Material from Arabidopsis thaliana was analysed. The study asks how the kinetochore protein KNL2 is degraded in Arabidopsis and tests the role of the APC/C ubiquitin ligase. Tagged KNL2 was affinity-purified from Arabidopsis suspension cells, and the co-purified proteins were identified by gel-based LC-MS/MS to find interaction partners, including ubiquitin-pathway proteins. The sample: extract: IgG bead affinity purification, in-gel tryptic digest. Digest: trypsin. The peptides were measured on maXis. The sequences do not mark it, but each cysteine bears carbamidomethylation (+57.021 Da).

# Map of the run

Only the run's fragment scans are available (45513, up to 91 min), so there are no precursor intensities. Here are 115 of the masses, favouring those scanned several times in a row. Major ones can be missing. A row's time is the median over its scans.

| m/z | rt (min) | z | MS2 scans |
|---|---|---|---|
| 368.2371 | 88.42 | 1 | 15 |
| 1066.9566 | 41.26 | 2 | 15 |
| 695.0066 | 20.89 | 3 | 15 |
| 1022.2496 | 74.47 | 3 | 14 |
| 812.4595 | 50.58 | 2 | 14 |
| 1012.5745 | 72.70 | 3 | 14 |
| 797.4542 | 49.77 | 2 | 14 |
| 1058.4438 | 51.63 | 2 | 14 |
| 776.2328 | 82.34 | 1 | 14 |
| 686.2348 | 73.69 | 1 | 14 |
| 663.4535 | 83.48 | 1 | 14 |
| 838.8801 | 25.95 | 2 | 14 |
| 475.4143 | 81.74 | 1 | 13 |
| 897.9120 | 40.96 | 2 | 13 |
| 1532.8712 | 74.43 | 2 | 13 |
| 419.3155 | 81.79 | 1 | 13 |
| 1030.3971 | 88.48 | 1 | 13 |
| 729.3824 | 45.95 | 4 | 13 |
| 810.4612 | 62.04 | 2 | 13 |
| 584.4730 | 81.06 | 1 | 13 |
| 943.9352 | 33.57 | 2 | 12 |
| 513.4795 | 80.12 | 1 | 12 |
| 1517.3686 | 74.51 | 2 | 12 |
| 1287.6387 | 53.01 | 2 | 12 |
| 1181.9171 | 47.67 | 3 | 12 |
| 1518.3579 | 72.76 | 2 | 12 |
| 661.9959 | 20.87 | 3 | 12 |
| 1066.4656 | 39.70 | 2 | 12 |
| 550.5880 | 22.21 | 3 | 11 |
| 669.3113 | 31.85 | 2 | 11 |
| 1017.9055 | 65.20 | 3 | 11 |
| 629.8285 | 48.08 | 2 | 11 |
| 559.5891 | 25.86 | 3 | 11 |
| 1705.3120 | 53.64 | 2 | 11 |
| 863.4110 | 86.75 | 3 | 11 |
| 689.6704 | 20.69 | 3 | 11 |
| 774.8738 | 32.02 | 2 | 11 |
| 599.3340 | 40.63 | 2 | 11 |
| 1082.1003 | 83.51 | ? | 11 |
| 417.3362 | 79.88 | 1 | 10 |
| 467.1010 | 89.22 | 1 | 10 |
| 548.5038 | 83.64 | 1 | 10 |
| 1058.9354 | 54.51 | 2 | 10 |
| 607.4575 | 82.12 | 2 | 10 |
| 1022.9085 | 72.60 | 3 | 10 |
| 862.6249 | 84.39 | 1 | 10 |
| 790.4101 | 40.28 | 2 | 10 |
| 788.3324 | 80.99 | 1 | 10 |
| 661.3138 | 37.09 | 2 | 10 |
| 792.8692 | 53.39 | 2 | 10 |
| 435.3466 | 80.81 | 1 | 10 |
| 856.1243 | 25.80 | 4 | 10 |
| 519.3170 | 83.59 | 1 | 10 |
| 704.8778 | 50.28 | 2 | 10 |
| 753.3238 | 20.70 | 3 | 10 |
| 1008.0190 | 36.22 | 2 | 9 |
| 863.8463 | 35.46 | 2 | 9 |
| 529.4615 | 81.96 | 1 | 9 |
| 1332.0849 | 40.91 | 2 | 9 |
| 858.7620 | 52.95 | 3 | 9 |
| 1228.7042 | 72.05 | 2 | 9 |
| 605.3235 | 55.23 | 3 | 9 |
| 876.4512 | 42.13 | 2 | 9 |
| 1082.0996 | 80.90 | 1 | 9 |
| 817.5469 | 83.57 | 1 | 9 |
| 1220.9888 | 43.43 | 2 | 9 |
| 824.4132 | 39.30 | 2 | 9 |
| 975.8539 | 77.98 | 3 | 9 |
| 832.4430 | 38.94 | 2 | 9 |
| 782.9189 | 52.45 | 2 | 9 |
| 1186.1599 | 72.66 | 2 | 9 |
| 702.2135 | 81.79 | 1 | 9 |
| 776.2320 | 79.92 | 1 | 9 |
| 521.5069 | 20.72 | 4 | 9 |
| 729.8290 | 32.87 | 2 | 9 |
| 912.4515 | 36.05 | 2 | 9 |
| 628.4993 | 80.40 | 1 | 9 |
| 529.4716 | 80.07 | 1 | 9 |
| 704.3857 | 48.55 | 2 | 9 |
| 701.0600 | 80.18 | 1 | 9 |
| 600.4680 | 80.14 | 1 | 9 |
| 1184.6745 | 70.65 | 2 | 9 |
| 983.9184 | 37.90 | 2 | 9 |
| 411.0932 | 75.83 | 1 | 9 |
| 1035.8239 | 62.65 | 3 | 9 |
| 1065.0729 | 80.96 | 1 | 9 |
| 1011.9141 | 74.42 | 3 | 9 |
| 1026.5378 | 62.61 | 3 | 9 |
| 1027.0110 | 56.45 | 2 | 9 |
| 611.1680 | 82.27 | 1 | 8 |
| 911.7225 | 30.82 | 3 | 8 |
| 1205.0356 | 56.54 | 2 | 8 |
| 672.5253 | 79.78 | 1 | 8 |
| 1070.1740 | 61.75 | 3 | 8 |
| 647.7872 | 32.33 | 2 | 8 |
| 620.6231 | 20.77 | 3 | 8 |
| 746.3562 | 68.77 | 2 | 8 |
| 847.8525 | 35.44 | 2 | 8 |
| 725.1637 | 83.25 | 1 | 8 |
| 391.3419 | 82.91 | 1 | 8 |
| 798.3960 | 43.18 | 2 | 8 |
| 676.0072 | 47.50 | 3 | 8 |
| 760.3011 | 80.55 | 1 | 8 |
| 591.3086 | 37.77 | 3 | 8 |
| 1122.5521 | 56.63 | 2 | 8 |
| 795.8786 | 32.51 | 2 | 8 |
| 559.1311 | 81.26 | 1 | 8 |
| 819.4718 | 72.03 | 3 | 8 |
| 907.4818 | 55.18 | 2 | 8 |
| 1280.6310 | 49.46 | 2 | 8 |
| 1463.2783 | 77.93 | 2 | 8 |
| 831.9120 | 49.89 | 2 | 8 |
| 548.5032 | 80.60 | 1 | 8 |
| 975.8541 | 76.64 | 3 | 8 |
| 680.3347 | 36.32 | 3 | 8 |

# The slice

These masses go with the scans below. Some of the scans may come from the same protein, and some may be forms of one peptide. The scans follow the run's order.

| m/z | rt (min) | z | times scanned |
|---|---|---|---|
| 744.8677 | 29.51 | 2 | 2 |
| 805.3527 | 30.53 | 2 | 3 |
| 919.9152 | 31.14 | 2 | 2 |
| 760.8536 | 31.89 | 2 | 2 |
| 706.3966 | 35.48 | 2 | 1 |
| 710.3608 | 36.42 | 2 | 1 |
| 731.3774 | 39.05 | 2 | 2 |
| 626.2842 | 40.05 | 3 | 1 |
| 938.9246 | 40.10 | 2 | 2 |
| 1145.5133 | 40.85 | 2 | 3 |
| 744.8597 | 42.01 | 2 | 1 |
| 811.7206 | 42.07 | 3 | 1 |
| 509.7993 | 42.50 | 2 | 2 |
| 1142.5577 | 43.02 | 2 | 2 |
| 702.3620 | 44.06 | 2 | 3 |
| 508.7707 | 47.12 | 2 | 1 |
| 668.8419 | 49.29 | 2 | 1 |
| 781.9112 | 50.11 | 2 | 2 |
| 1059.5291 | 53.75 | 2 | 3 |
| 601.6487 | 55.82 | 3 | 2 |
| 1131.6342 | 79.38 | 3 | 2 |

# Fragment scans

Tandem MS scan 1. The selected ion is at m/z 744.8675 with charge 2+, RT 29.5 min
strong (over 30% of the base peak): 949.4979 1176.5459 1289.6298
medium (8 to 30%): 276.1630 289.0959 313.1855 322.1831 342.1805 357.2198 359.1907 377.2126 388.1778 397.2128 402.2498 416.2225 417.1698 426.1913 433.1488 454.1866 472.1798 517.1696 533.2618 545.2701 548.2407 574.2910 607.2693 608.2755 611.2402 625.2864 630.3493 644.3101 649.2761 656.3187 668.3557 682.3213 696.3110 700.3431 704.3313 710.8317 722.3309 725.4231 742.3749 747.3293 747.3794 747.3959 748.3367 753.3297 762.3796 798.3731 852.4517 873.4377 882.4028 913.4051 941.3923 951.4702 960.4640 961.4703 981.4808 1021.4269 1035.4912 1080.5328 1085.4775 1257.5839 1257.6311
Identified fragments:
402.2498 → y3
630.3493 → y5
873.4377 → y7
960.4640 → y8
545.2701 → y9^2+
1176.5459 → y10
1289.6298 → y11
313.1855 → b3
700.3431 → y12-H2O^2+
Shortlist:
#1 AQLSESENVENLR - very high, 99%

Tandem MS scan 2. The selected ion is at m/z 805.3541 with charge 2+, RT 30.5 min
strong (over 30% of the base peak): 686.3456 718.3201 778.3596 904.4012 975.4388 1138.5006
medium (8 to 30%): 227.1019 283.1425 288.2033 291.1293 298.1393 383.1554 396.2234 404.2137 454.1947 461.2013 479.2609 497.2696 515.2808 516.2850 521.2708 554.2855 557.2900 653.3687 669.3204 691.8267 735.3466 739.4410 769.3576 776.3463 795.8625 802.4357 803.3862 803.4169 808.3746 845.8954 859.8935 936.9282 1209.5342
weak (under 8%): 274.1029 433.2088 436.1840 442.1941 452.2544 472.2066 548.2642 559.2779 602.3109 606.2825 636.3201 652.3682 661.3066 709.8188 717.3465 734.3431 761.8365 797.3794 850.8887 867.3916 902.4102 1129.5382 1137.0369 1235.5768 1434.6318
Identified fragments:
288.2033 → y2
776.3463 → y6
904.4012 → y7
975.4388 → y8
1138.5006 → y9
1209.5342 → y10
718.3201 → y12^2+
761.8365 → y13^2+
472.2066 → b5
383.1554 → b4-H2O
454.1947 → b5-H2O
298.1393 → internal-PEA
461.2013 → internal-PEAY
Shortlist:
#1 SSPEAYAQDEEDLR - very high, 99%

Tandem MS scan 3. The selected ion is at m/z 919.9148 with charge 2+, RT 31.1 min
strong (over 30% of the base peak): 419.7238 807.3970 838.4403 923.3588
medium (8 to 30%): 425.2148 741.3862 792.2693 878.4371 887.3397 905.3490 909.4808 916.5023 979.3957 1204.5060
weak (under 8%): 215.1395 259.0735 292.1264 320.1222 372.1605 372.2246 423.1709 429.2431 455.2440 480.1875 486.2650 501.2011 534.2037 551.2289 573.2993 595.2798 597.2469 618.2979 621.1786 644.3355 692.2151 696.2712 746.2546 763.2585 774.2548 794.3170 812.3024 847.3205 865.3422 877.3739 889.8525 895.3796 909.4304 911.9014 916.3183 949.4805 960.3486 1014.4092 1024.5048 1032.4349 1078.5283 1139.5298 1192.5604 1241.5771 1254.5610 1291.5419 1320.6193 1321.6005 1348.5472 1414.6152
Identified fragments:
425.2148 → y3
807.3970 → y7
878.4371 → y8
949.4805 → y9
1192.5604 → y11
1320.6193 → y12
1032.4349 → b9
1414.6152 → b13
259.0735 → b2-H2O
372.1605 → b3-H2O
501.2011 → b4-H2O
Shortlist:
#1 EM(+15.99)LEQNEAAPDAVSYR - high, 90%

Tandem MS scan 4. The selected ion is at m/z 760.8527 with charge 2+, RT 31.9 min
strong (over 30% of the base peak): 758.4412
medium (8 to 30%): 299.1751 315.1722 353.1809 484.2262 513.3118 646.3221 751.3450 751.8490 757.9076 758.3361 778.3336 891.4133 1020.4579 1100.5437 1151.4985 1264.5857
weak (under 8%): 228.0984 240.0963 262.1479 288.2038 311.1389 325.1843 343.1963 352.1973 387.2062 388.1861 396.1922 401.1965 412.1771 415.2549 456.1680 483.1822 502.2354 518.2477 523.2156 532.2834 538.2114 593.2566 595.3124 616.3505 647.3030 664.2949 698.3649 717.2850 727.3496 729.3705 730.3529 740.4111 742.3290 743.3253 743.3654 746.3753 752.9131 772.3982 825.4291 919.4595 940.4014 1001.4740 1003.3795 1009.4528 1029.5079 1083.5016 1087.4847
Identified fragments:
262.1479 → y2
593.2566 → y5
664.2949 → y6
778.3336 → y7
891.4133 → y8
1020.4579 → y9
1151.4985 → y10
1264.5857 → y11
743.3654 → b6
240.0963 → b2-NH3
352.1973 → b3-H2O
353.1809 → b3-NH3
484.2262 → b4-NH3
751.8490 → precursor-H2O^2+
502.2354 → internal-QLME
Shortlist:
#1 QQLMEINASEDSR - very high, 99%

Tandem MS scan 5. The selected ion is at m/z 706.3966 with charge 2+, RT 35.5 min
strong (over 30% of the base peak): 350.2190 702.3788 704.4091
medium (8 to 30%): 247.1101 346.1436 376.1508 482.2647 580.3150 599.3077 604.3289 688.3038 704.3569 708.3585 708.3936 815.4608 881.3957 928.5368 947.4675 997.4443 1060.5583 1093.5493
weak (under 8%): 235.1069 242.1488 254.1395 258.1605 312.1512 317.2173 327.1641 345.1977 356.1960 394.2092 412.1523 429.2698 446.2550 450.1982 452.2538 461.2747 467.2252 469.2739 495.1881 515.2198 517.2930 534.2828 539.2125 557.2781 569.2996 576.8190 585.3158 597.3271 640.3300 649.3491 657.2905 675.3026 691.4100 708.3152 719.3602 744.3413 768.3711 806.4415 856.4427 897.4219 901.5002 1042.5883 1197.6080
Identified fragments:
702.3788 → y6
815.4608 → y7
928.5368 → y8
242.1488 → b3
356.1960 → b4
597.3271 → b7
467.2252 → b6-NH3
580.3150 → b7-NH3
Shortlist:
#1 IGANGAIIAACKPR - moderate, 65%

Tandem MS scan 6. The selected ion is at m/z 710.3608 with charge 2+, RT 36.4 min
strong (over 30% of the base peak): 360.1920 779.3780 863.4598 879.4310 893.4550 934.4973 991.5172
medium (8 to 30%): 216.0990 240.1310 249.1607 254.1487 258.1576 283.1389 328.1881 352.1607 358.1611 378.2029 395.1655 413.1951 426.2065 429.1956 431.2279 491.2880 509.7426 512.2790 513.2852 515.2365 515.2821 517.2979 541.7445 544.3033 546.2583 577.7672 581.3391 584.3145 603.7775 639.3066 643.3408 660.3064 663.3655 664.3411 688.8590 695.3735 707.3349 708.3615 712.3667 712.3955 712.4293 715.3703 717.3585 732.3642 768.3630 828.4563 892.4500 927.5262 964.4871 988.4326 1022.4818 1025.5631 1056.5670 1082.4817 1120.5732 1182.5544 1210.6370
Identified fragments:
664.3411 → y5
892.4500 → y7
991.5172 → y8
429.1956 → b4
258.1576 → y2-H2O
715.3703 → y6-CH4SO
828.4563 → y7-CH4SO
927.5262 → y8-CH4SO
1056.5670 → y9-CH4SO
Shortlist:
#1 EAVEVLDQM(+15.99)ITR - high, 90%

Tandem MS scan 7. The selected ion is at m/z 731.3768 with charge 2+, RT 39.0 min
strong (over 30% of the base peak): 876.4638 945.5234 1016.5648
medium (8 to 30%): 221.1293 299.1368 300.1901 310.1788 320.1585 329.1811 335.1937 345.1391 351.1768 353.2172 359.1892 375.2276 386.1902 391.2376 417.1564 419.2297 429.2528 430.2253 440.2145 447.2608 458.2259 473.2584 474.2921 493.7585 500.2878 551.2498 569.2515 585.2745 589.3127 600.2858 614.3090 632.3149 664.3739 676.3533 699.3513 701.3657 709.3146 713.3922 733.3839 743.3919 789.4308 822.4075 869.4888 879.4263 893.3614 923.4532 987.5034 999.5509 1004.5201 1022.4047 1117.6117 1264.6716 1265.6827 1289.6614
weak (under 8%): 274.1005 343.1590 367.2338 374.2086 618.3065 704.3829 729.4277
Identified fragments:
375.2276 → y3
474.2921 → y4
589.3127 → y5
676.3533 → y6
789.4308 → y7
876.4638 → y8
1004.5201 → y9
1117.6117 → y10
1289.6614 → y12
345.1391 → b4
458.2259 → b5
430.2253 → y8-NH3^2+
987.5034 → y9-NH3
493.7585 → y9-H2O^2+
440.2145 → b5-H2O
569.2515 → b6-NH3
329.1811 → internal-LQS
Shortlist:
#1 ATGDLQSLSDVDLK - very high, 99%

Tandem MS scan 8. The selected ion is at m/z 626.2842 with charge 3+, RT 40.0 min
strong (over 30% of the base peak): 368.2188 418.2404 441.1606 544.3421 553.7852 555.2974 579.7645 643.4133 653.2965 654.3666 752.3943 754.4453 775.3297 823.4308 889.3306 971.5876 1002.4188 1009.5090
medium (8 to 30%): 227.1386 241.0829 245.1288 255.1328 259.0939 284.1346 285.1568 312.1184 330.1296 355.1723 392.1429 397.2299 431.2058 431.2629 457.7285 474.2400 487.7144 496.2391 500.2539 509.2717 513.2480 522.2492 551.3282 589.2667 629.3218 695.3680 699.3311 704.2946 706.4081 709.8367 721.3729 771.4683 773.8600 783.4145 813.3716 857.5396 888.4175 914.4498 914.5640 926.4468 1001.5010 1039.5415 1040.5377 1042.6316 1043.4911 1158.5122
Identified fragments:
418.2404 → y4
555.2974 → y5
654.3666 → y6
783.4145 → y7
914.4498 → y8
457.7285 → y8^2+
1043.4911 → y9
522.2492 → y9^2+
1158.5122 → y10
579.7645 → y10^2+
653.2965 → y11^2+
709.8367 → y12^2+
330.1296 → b3
513.2480 → y9-H2O^2+
312.1184 → b3-H2O
441.1606 → b4-H2O
392.1429 → internal-FDE
Shortlist:
#1 EAEEIFDEMEVHGVSR - very high, 99%

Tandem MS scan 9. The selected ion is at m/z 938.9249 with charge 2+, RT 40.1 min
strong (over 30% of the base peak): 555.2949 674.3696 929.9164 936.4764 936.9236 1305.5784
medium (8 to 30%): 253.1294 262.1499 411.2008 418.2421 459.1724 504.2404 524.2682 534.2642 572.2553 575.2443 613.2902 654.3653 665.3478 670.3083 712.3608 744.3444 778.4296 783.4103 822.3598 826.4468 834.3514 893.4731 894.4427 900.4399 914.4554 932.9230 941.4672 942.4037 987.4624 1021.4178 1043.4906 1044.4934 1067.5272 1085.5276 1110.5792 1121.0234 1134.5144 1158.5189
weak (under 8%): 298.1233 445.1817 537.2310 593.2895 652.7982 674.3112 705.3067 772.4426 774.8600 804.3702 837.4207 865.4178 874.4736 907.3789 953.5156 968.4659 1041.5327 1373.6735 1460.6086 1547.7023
The same neutral mass as scan 8, at another charge and at about the same time. Shared peaks include that scan's y4, y5, y6, y7, y8, y9 and y10.
Identified fragments:
262.1499 → y2
418.2421 → y4
555.2949 → y5
654.3653 → y6
783.4103 → y7
914.4554 → y8
1043.4906 → y9
1158.5189 → y10
1305.5784 → y11
1547.7023 → y13
459.1724 → b4
572.2553 → b5
834.3514 → b7
929.9164 → precursor-H2O^2+
1044.4934 → y9 13C
Shortlist:
#1 EAEEIFDEMEVHGVSR - very high, 99%

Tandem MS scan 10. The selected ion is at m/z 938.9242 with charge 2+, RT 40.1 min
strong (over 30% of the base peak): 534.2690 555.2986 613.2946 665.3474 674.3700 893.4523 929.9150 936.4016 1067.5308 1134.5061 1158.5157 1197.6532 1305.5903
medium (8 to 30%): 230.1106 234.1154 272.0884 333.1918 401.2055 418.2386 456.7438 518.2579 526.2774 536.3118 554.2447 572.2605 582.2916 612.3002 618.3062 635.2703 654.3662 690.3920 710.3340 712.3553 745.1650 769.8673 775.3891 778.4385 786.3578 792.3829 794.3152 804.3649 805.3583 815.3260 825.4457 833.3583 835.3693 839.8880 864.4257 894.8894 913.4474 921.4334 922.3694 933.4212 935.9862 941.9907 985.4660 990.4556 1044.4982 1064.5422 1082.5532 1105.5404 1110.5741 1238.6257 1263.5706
The same precursor as scan 9 and at about the same time. Recurring here: that scan's b5, y4, y5, y6, y10 and y11.
Identified fragments:
418.2386 → y4
555.2986 → y5
654.3662 → y6
1158.5157 → y10
1305.5903 → y11
572.2605 → b5
554.2447 → b5-H2O
929.9150 → precursor-H2O^2+
Shortlist:
#1 EAEEIFDEMEVHGVSR - high, 90%

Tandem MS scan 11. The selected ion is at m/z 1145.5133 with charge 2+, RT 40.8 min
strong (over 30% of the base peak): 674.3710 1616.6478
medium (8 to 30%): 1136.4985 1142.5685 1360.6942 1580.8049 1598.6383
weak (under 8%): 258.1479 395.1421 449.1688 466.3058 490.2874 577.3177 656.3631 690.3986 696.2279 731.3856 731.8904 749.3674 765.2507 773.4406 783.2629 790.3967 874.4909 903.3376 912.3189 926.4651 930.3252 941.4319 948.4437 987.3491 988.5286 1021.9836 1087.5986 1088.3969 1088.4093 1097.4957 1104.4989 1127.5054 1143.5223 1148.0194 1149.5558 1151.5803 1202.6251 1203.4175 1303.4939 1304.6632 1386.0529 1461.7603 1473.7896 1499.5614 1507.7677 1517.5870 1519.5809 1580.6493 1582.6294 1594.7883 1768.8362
Identified fragments: -
Shortlist: unassigned

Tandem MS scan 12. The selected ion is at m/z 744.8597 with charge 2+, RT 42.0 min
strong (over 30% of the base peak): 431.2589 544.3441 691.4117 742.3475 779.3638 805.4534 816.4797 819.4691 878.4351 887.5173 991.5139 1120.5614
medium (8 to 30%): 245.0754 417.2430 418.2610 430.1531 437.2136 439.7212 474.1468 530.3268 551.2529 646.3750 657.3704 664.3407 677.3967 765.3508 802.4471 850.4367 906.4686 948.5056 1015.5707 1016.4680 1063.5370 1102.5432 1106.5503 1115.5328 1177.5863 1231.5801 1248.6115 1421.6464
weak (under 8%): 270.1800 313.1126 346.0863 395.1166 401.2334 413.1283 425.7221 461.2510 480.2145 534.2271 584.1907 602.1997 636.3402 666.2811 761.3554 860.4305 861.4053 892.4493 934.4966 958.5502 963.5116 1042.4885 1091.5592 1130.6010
Identified fragments: -
Shortlist: unknown

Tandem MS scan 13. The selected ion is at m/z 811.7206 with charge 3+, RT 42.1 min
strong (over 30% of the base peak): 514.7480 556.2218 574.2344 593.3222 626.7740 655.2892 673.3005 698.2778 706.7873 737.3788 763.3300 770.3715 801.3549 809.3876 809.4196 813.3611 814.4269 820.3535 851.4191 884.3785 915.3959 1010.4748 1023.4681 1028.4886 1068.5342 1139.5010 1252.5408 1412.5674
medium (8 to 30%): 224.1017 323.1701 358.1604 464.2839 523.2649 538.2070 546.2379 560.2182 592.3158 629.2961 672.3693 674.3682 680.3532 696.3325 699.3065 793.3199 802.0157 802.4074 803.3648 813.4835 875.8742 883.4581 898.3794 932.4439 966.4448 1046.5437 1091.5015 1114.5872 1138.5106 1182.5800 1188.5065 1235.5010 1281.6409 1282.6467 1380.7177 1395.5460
Identified fragments:
672.3693 → y6
932.4439 → y8
523.2649 → y9^2+
770.3715 → b7
883.4581 → b8
629.2961 → b11^2+
1028.4886 → y9-NH3
514.7480 → y9-NH3^2+
Shortlist:
#1 RVEDAAQLMDQMIMEGQKPDK - high, 90%

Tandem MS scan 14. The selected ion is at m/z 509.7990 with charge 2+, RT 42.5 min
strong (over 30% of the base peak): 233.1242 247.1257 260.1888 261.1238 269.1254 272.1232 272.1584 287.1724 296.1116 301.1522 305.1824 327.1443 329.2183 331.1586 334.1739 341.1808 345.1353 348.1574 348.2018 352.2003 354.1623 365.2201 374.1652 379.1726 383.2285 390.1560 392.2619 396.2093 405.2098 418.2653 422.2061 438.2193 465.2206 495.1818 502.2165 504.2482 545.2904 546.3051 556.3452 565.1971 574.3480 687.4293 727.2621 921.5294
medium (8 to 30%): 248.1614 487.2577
Identified fragments:
248.1614 → y2
305.1824 → y3
418.2653 → y4
574.3480 → y6
687.4293 → y7
921.5294 → y9
287.1724 → y3-H2O
556.3452 → y6-H2O
272.1584 → internal-LGT
334.1739 → internal-YLG
405.2098 → internal-AYLG
Shortlist:
#1 PAYLGVLGTK - very high, 99%

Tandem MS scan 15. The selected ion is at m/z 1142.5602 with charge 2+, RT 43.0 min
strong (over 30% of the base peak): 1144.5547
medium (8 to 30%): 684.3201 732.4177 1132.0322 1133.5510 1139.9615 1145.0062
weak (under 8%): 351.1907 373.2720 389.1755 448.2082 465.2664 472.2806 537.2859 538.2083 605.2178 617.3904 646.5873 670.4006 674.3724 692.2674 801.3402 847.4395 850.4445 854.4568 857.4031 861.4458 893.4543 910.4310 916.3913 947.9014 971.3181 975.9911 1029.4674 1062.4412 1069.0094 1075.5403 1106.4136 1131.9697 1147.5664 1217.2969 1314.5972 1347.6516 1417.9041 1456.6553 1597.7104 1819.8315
Identified fragments: -
Shortlist: not identified

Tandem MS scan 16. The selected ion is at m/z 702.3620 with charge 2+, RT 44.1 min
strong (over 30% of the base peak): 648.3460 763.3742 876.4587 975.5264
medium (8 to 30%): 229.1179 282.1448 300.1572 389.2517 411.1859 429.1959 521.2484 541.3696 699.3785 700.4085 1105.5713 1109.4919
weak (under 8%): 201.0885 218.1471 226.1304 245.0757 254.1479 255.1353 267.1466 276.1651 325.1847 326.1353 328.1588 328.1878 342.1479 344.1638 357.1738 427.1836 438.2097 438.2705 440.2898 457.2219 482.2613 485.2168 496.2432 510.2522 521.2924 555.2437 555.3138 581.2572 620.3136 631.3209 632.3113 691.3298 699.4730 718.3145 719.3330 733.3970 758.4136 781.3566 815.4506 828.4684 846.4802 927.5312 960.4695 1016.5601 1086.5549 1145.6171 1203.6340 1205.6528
Against scan 6, this peptide measures about 16.00 Da lighter. Recurring here: scan 6's b4. Moved by the same mass: that scan's y5 to 648.3460, y7 to 876.4587, y8 to 975.5264.
Identified fragments:
276.1651 → y2
389.2517 → y3
648.3460 → y5
763.3742 → y6
876.4587 → y7
975.5264 → y8
1203.6340 → y10
201.0885 → b2
300.1572 → b3
429.1959 → b4
631.3209 → y5-NH3
1086.5549 → y9-H2O
282.1448 → b3-H2O
411.1859 → b4-H2O
510.2522 → b5-H2O
229.1179 → internal-VE
328.1878 → internal-VEV
357.1738 → internal-LDQ
Shortlist:
#1 EAVEVLDQMITR - very high, 99%

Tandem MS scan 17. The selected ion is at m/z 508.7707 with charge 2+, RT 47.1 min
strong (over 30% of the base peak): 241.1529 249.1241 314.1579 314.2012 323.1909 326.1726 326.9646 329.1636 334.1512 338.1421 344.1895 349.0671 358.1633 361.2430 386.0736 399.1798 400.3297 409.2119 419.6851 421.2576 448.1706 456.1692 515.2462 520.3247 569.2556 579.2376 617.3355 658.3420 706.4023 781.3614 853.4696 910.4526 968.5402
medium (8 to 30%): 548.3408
Identified fragments:
421.2576 → y3
520.3247 → y4
706.4023 → y5
853.4696 → y6
Shortlist:
#1 YFWVFVR - very high, 98%

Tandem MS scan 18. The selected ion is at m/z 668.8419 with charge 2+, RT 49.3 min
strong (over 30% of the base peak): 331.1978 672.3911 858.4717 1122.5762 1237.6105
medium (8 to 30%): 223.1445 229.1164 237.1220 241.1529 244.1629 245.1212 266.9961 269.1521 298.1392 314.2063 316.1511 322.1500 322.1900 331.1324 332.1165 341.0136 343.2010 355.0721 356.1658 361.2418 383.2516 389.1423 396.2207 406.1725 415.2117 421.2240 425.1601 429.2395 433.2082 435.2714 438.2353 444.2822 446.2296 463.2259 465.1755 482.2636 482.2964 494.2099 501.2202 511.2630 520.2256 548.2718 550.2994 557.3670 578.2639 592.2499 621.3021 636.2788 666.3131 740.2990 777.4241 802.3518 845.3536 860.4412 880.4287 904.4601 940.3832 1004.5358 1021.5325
Identified fragments:
244.1629 → y2
331.1978 → y3
444.2822 → y4
557.3670 → y5
672.3911 → y6
858.4717 → y7
1021.5325 → y8
511.2630 → y8^2+
1122.5762 → y9
1237.6105 → y10
316.1511 → b3
421.2240 → y7-NH3^2+
298.1392 → b3-H2O
229.1164 → internal-DL
314.2063 → internal-LLS
465.1755 → internal-YWD
578.2639 → internal-YWDL
Shortlist:
#1 VDTYWDLLSPK - very high, 99%

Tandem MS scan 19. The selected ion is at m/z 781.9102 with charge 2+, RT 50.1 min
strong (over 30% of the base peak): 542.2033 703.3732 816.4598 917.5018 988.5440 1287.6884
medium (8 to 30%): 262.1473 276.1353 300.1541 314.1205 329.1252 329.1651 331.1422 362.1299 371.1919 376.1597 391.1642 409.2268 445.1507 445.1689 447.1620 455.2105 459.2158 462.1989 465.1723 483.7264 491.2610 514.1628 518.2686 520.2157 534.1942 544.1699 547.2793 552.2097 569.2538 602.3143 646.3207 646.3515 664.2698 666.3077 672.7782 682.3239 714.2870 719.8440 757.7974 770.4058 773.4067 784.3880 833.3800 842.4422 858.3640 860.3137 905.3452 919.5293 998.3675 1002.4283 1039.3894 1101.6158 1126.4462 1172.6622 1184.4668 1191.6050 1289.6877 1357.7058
Identified fragments:
262.1473 → y2
646.3515 → y6
703.3732 → y7
816.4598 → y8
917.5018 → y9
988.5440 → y10
1101.6158 → y11
1172.6622 → y12
1287.6884 → y13
276.1353 → b2
391.1642 → b3
462.1989 → b4
646.3207 → b6
445.1689 → b4-NH3
842.4422 → b8-H2O
773.4067 → precursor-NH3^2+
300.1541 → internal-DAL
371.1919 → internal-DALA
Shortlist:
#1 FQDALATLGGVLDSR - very high, 99%

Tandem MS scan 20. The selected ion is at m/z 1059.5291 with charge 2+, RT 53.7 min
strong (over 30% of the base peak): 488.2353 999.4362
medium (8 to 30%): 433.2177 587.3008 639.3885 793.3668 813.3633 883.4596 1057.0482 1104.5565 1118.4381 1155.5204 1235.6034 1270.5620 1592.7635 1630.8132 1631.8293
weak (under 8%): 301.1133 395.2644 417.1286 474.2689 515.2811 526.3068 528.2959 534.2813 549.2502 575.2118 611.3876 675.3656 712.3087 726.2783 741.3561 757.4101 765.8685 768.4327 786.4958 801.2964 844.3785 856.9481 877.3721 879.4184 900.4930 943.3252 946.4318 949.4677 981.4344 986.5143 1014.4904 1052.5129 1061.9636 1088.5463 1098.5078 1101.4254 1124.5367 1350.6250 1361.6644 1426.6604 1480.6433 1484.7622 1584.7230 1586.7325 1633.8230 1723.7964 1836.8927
Identified fragments:
488.2353 → y4
587.3008 → y5
757.4101 → y7
1104.5565 → y10
1235.6034 → y11
1350.6250 → y12
1592.7635 → y14
1723.7964 → y15
1836.8927 → y16
395.2644 → b4
526.3068 → b5
639.3885 → b6
768.4327 → b7
883.4596 → b8
1014.4904 → b9
1361.6644 → b12
1630.8132 → b15
1631.8293 → b15 13C
Shortlist:
#1 PAILMLEDMPSYGLVPDEK - very high, 99%

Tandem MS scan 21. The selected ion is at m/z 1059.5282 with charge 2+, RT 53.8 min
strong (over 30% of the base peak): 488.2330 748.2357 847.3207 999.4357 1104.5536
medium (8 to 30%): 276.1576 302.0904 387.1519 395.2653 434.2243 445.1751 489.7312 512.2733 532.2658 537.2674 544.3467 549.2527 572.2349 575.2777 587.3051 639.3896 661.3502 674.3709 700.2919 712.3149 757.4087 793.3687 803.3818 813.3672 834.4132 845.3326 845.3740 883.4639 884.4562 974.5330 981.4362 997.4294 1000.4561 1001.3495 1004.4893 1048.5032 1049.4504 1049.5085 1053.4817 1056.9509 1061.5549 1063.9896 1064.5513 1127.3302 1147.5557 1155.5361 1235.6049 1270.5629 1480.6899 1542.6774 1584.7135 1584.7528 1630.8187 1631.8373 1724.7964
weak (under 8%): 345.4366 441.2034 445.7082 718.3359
The same precursor as scan 20 and at about the same time. Shared peaks include scan 20's b6, b8, b15, y4, y5, y7, y10 and y11.
Identified fragments:
276.1576 → y2
488.2330 → y4
587.3051 → y5
757.4087 → y7
1104.5536 → y10
1235.6049 → y11
395.2653 → b4
639.3896 → b6
883.4639 → b8
1630.8187 → b15
Shortlist:
#1 PAILMLEDMPSYGLVPDEK - high, 90%

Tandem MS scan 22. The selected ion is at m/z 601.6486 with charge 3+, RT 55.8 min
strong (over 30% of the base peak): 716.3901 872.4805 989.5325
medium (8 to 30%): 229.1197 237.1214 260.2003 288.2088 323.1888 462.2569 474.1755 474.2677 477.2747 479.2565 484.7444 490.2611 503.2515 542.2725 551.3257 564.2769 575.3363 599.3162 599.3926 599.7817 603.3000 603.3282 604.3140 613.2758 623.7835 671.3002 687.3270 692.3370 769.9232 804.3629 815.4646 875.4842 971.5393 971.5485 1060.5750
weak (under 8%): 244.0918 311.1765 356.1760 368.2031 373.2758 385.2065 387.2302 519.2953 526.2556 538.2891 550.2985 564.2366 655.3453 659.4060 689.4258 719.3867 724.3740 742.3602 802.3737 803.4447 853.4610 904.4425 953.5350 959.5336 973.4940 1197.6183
Identified fragments:
260.2003 → y2
462.2569 → y4
575.3363 → y5
803.4447 → y7
989.5325 → y8
1060.5750 → y9
1197.6183 → y10
599.3162 → y10^2+
769.9232 → y13^2+
237.1214 → a2
Shortlist:
#1 TYDLLHAWDIISDIK - very high, 99%
Further peaks fit a co-eluting peptide: DLVGVLEDAIR/2 at m/z 600.33, with b2 229.1197, b4 385.2065, y4 474.2677, y6 716.3901, y7 815.4646, y8 872.4805, y9 971.5485

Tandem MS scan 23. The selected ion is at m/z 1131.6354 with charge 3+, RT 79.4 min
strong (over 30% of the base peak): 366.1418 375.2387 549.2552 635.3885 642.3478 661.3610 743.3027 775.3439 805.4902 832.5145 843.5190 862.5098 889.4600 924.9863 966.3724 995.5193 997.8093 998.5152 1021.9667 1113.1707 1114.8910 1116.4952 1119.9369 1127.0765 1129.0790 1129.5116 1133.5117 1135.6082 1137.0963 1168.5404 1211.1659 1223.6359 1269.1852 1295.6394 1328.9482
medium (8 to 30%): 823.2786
Identified fragments:
375.2387 → y3
635.3885 → y5
805.4902 → y7
862.5098 → y8
743.3027 → b7
Shortlist:
#1 NAQEDQGSPILNLIGNLAFPVILIGGLFLLSR - low, 60%

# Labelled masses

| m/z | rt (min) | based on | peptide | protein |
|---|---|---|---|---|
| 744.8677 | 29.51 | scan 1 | AQLSESENVENLR | ICR2 |
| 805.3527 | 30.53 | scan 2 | SSPEAYAQDEEDLR | At3g23300 (or a close relative) |
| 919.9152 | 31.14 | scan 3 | EM(+15.99)LEQNEAAPDAVSYR | a variant or close relative of MEE40 |
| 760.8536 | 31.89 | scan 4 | QQLMEINASEDSR | ICR2 |
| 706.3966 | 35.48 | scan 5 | IGANGAIIAACKPR (uncertain) | NOB1, if the peptide is right |
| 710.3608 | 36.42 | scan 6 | EAVEVLDQM(+15.99)ITR | MEE40 |
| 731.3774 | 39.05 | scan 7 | ATGDLQSLSDVDLK | NOB1 |
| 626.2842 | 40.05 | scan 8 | EAEEIFDEMEVHGVSR | MEE40 |
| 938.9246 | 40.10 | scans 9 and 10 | EAEEIFDEMEVHGVSR | MEE40 |
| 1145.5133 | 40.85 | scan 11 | unassigned | - |
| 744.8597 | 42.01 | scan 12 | unassigned | - |
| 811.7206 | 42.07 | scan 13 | RVEDAAQLMDQMIMEGQKPDK | MEE40 |
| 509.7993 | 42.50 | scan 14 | PAYLGVLGTK | At3g23300 (or a close relative) |
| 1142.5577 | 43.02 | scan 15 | unassigned | - |
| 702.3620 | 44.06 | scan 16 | EAVEVLDQMITR | MEE40 |
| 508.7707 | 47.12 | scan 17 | YFWVFVR | Uncharacterized protein (A0A5S9XDM1) |
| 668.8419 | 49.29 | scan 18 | VDTYWDLLSPK | At3g23300 |
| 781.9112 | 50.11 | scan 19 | FQDALATLGGVLDSR | MEE40 |
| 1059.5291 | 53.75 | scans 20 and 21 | PAILMLEDMPSYGLVPDEK | MEE40 |
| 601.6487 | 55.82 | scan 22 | TYDLLHAWDIISDIK | At3g23300 (or a close relative) |
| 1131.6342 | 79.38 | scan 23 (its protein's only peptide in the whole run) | NAQEDQGSPILNLIGNLAFPVILIGGLFLLSR (uncertain) | FTSH8, if the peptide is right (rests on one peptide) |

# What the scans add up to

- Scans 1 and 4: 2 peptides of Interactor of constitutive active ROPs 2, chloroplastic (ICR2, Q9ZQC5). These scans cover residues 116-128 and 173-185 of its 583 residues.
- Scans 2, 14, 18 and 22: 4 peptides of Probable methyltransferase PMT1 (At3g23300, Q8H118). These scans cover residues 257-266, 311-324, 439-449 and 516-530 of its 611 residues. 3 of the peptides could also come from a close relative.
- Scans 3, 6, 8, 9, 10, 13, 16, 19, 20 and 21: 6 peptides of Pentatricopeptide repeat-containing protein At3g53700, chloroplastic (MEE40, Q9LFF1) or of its close relatives.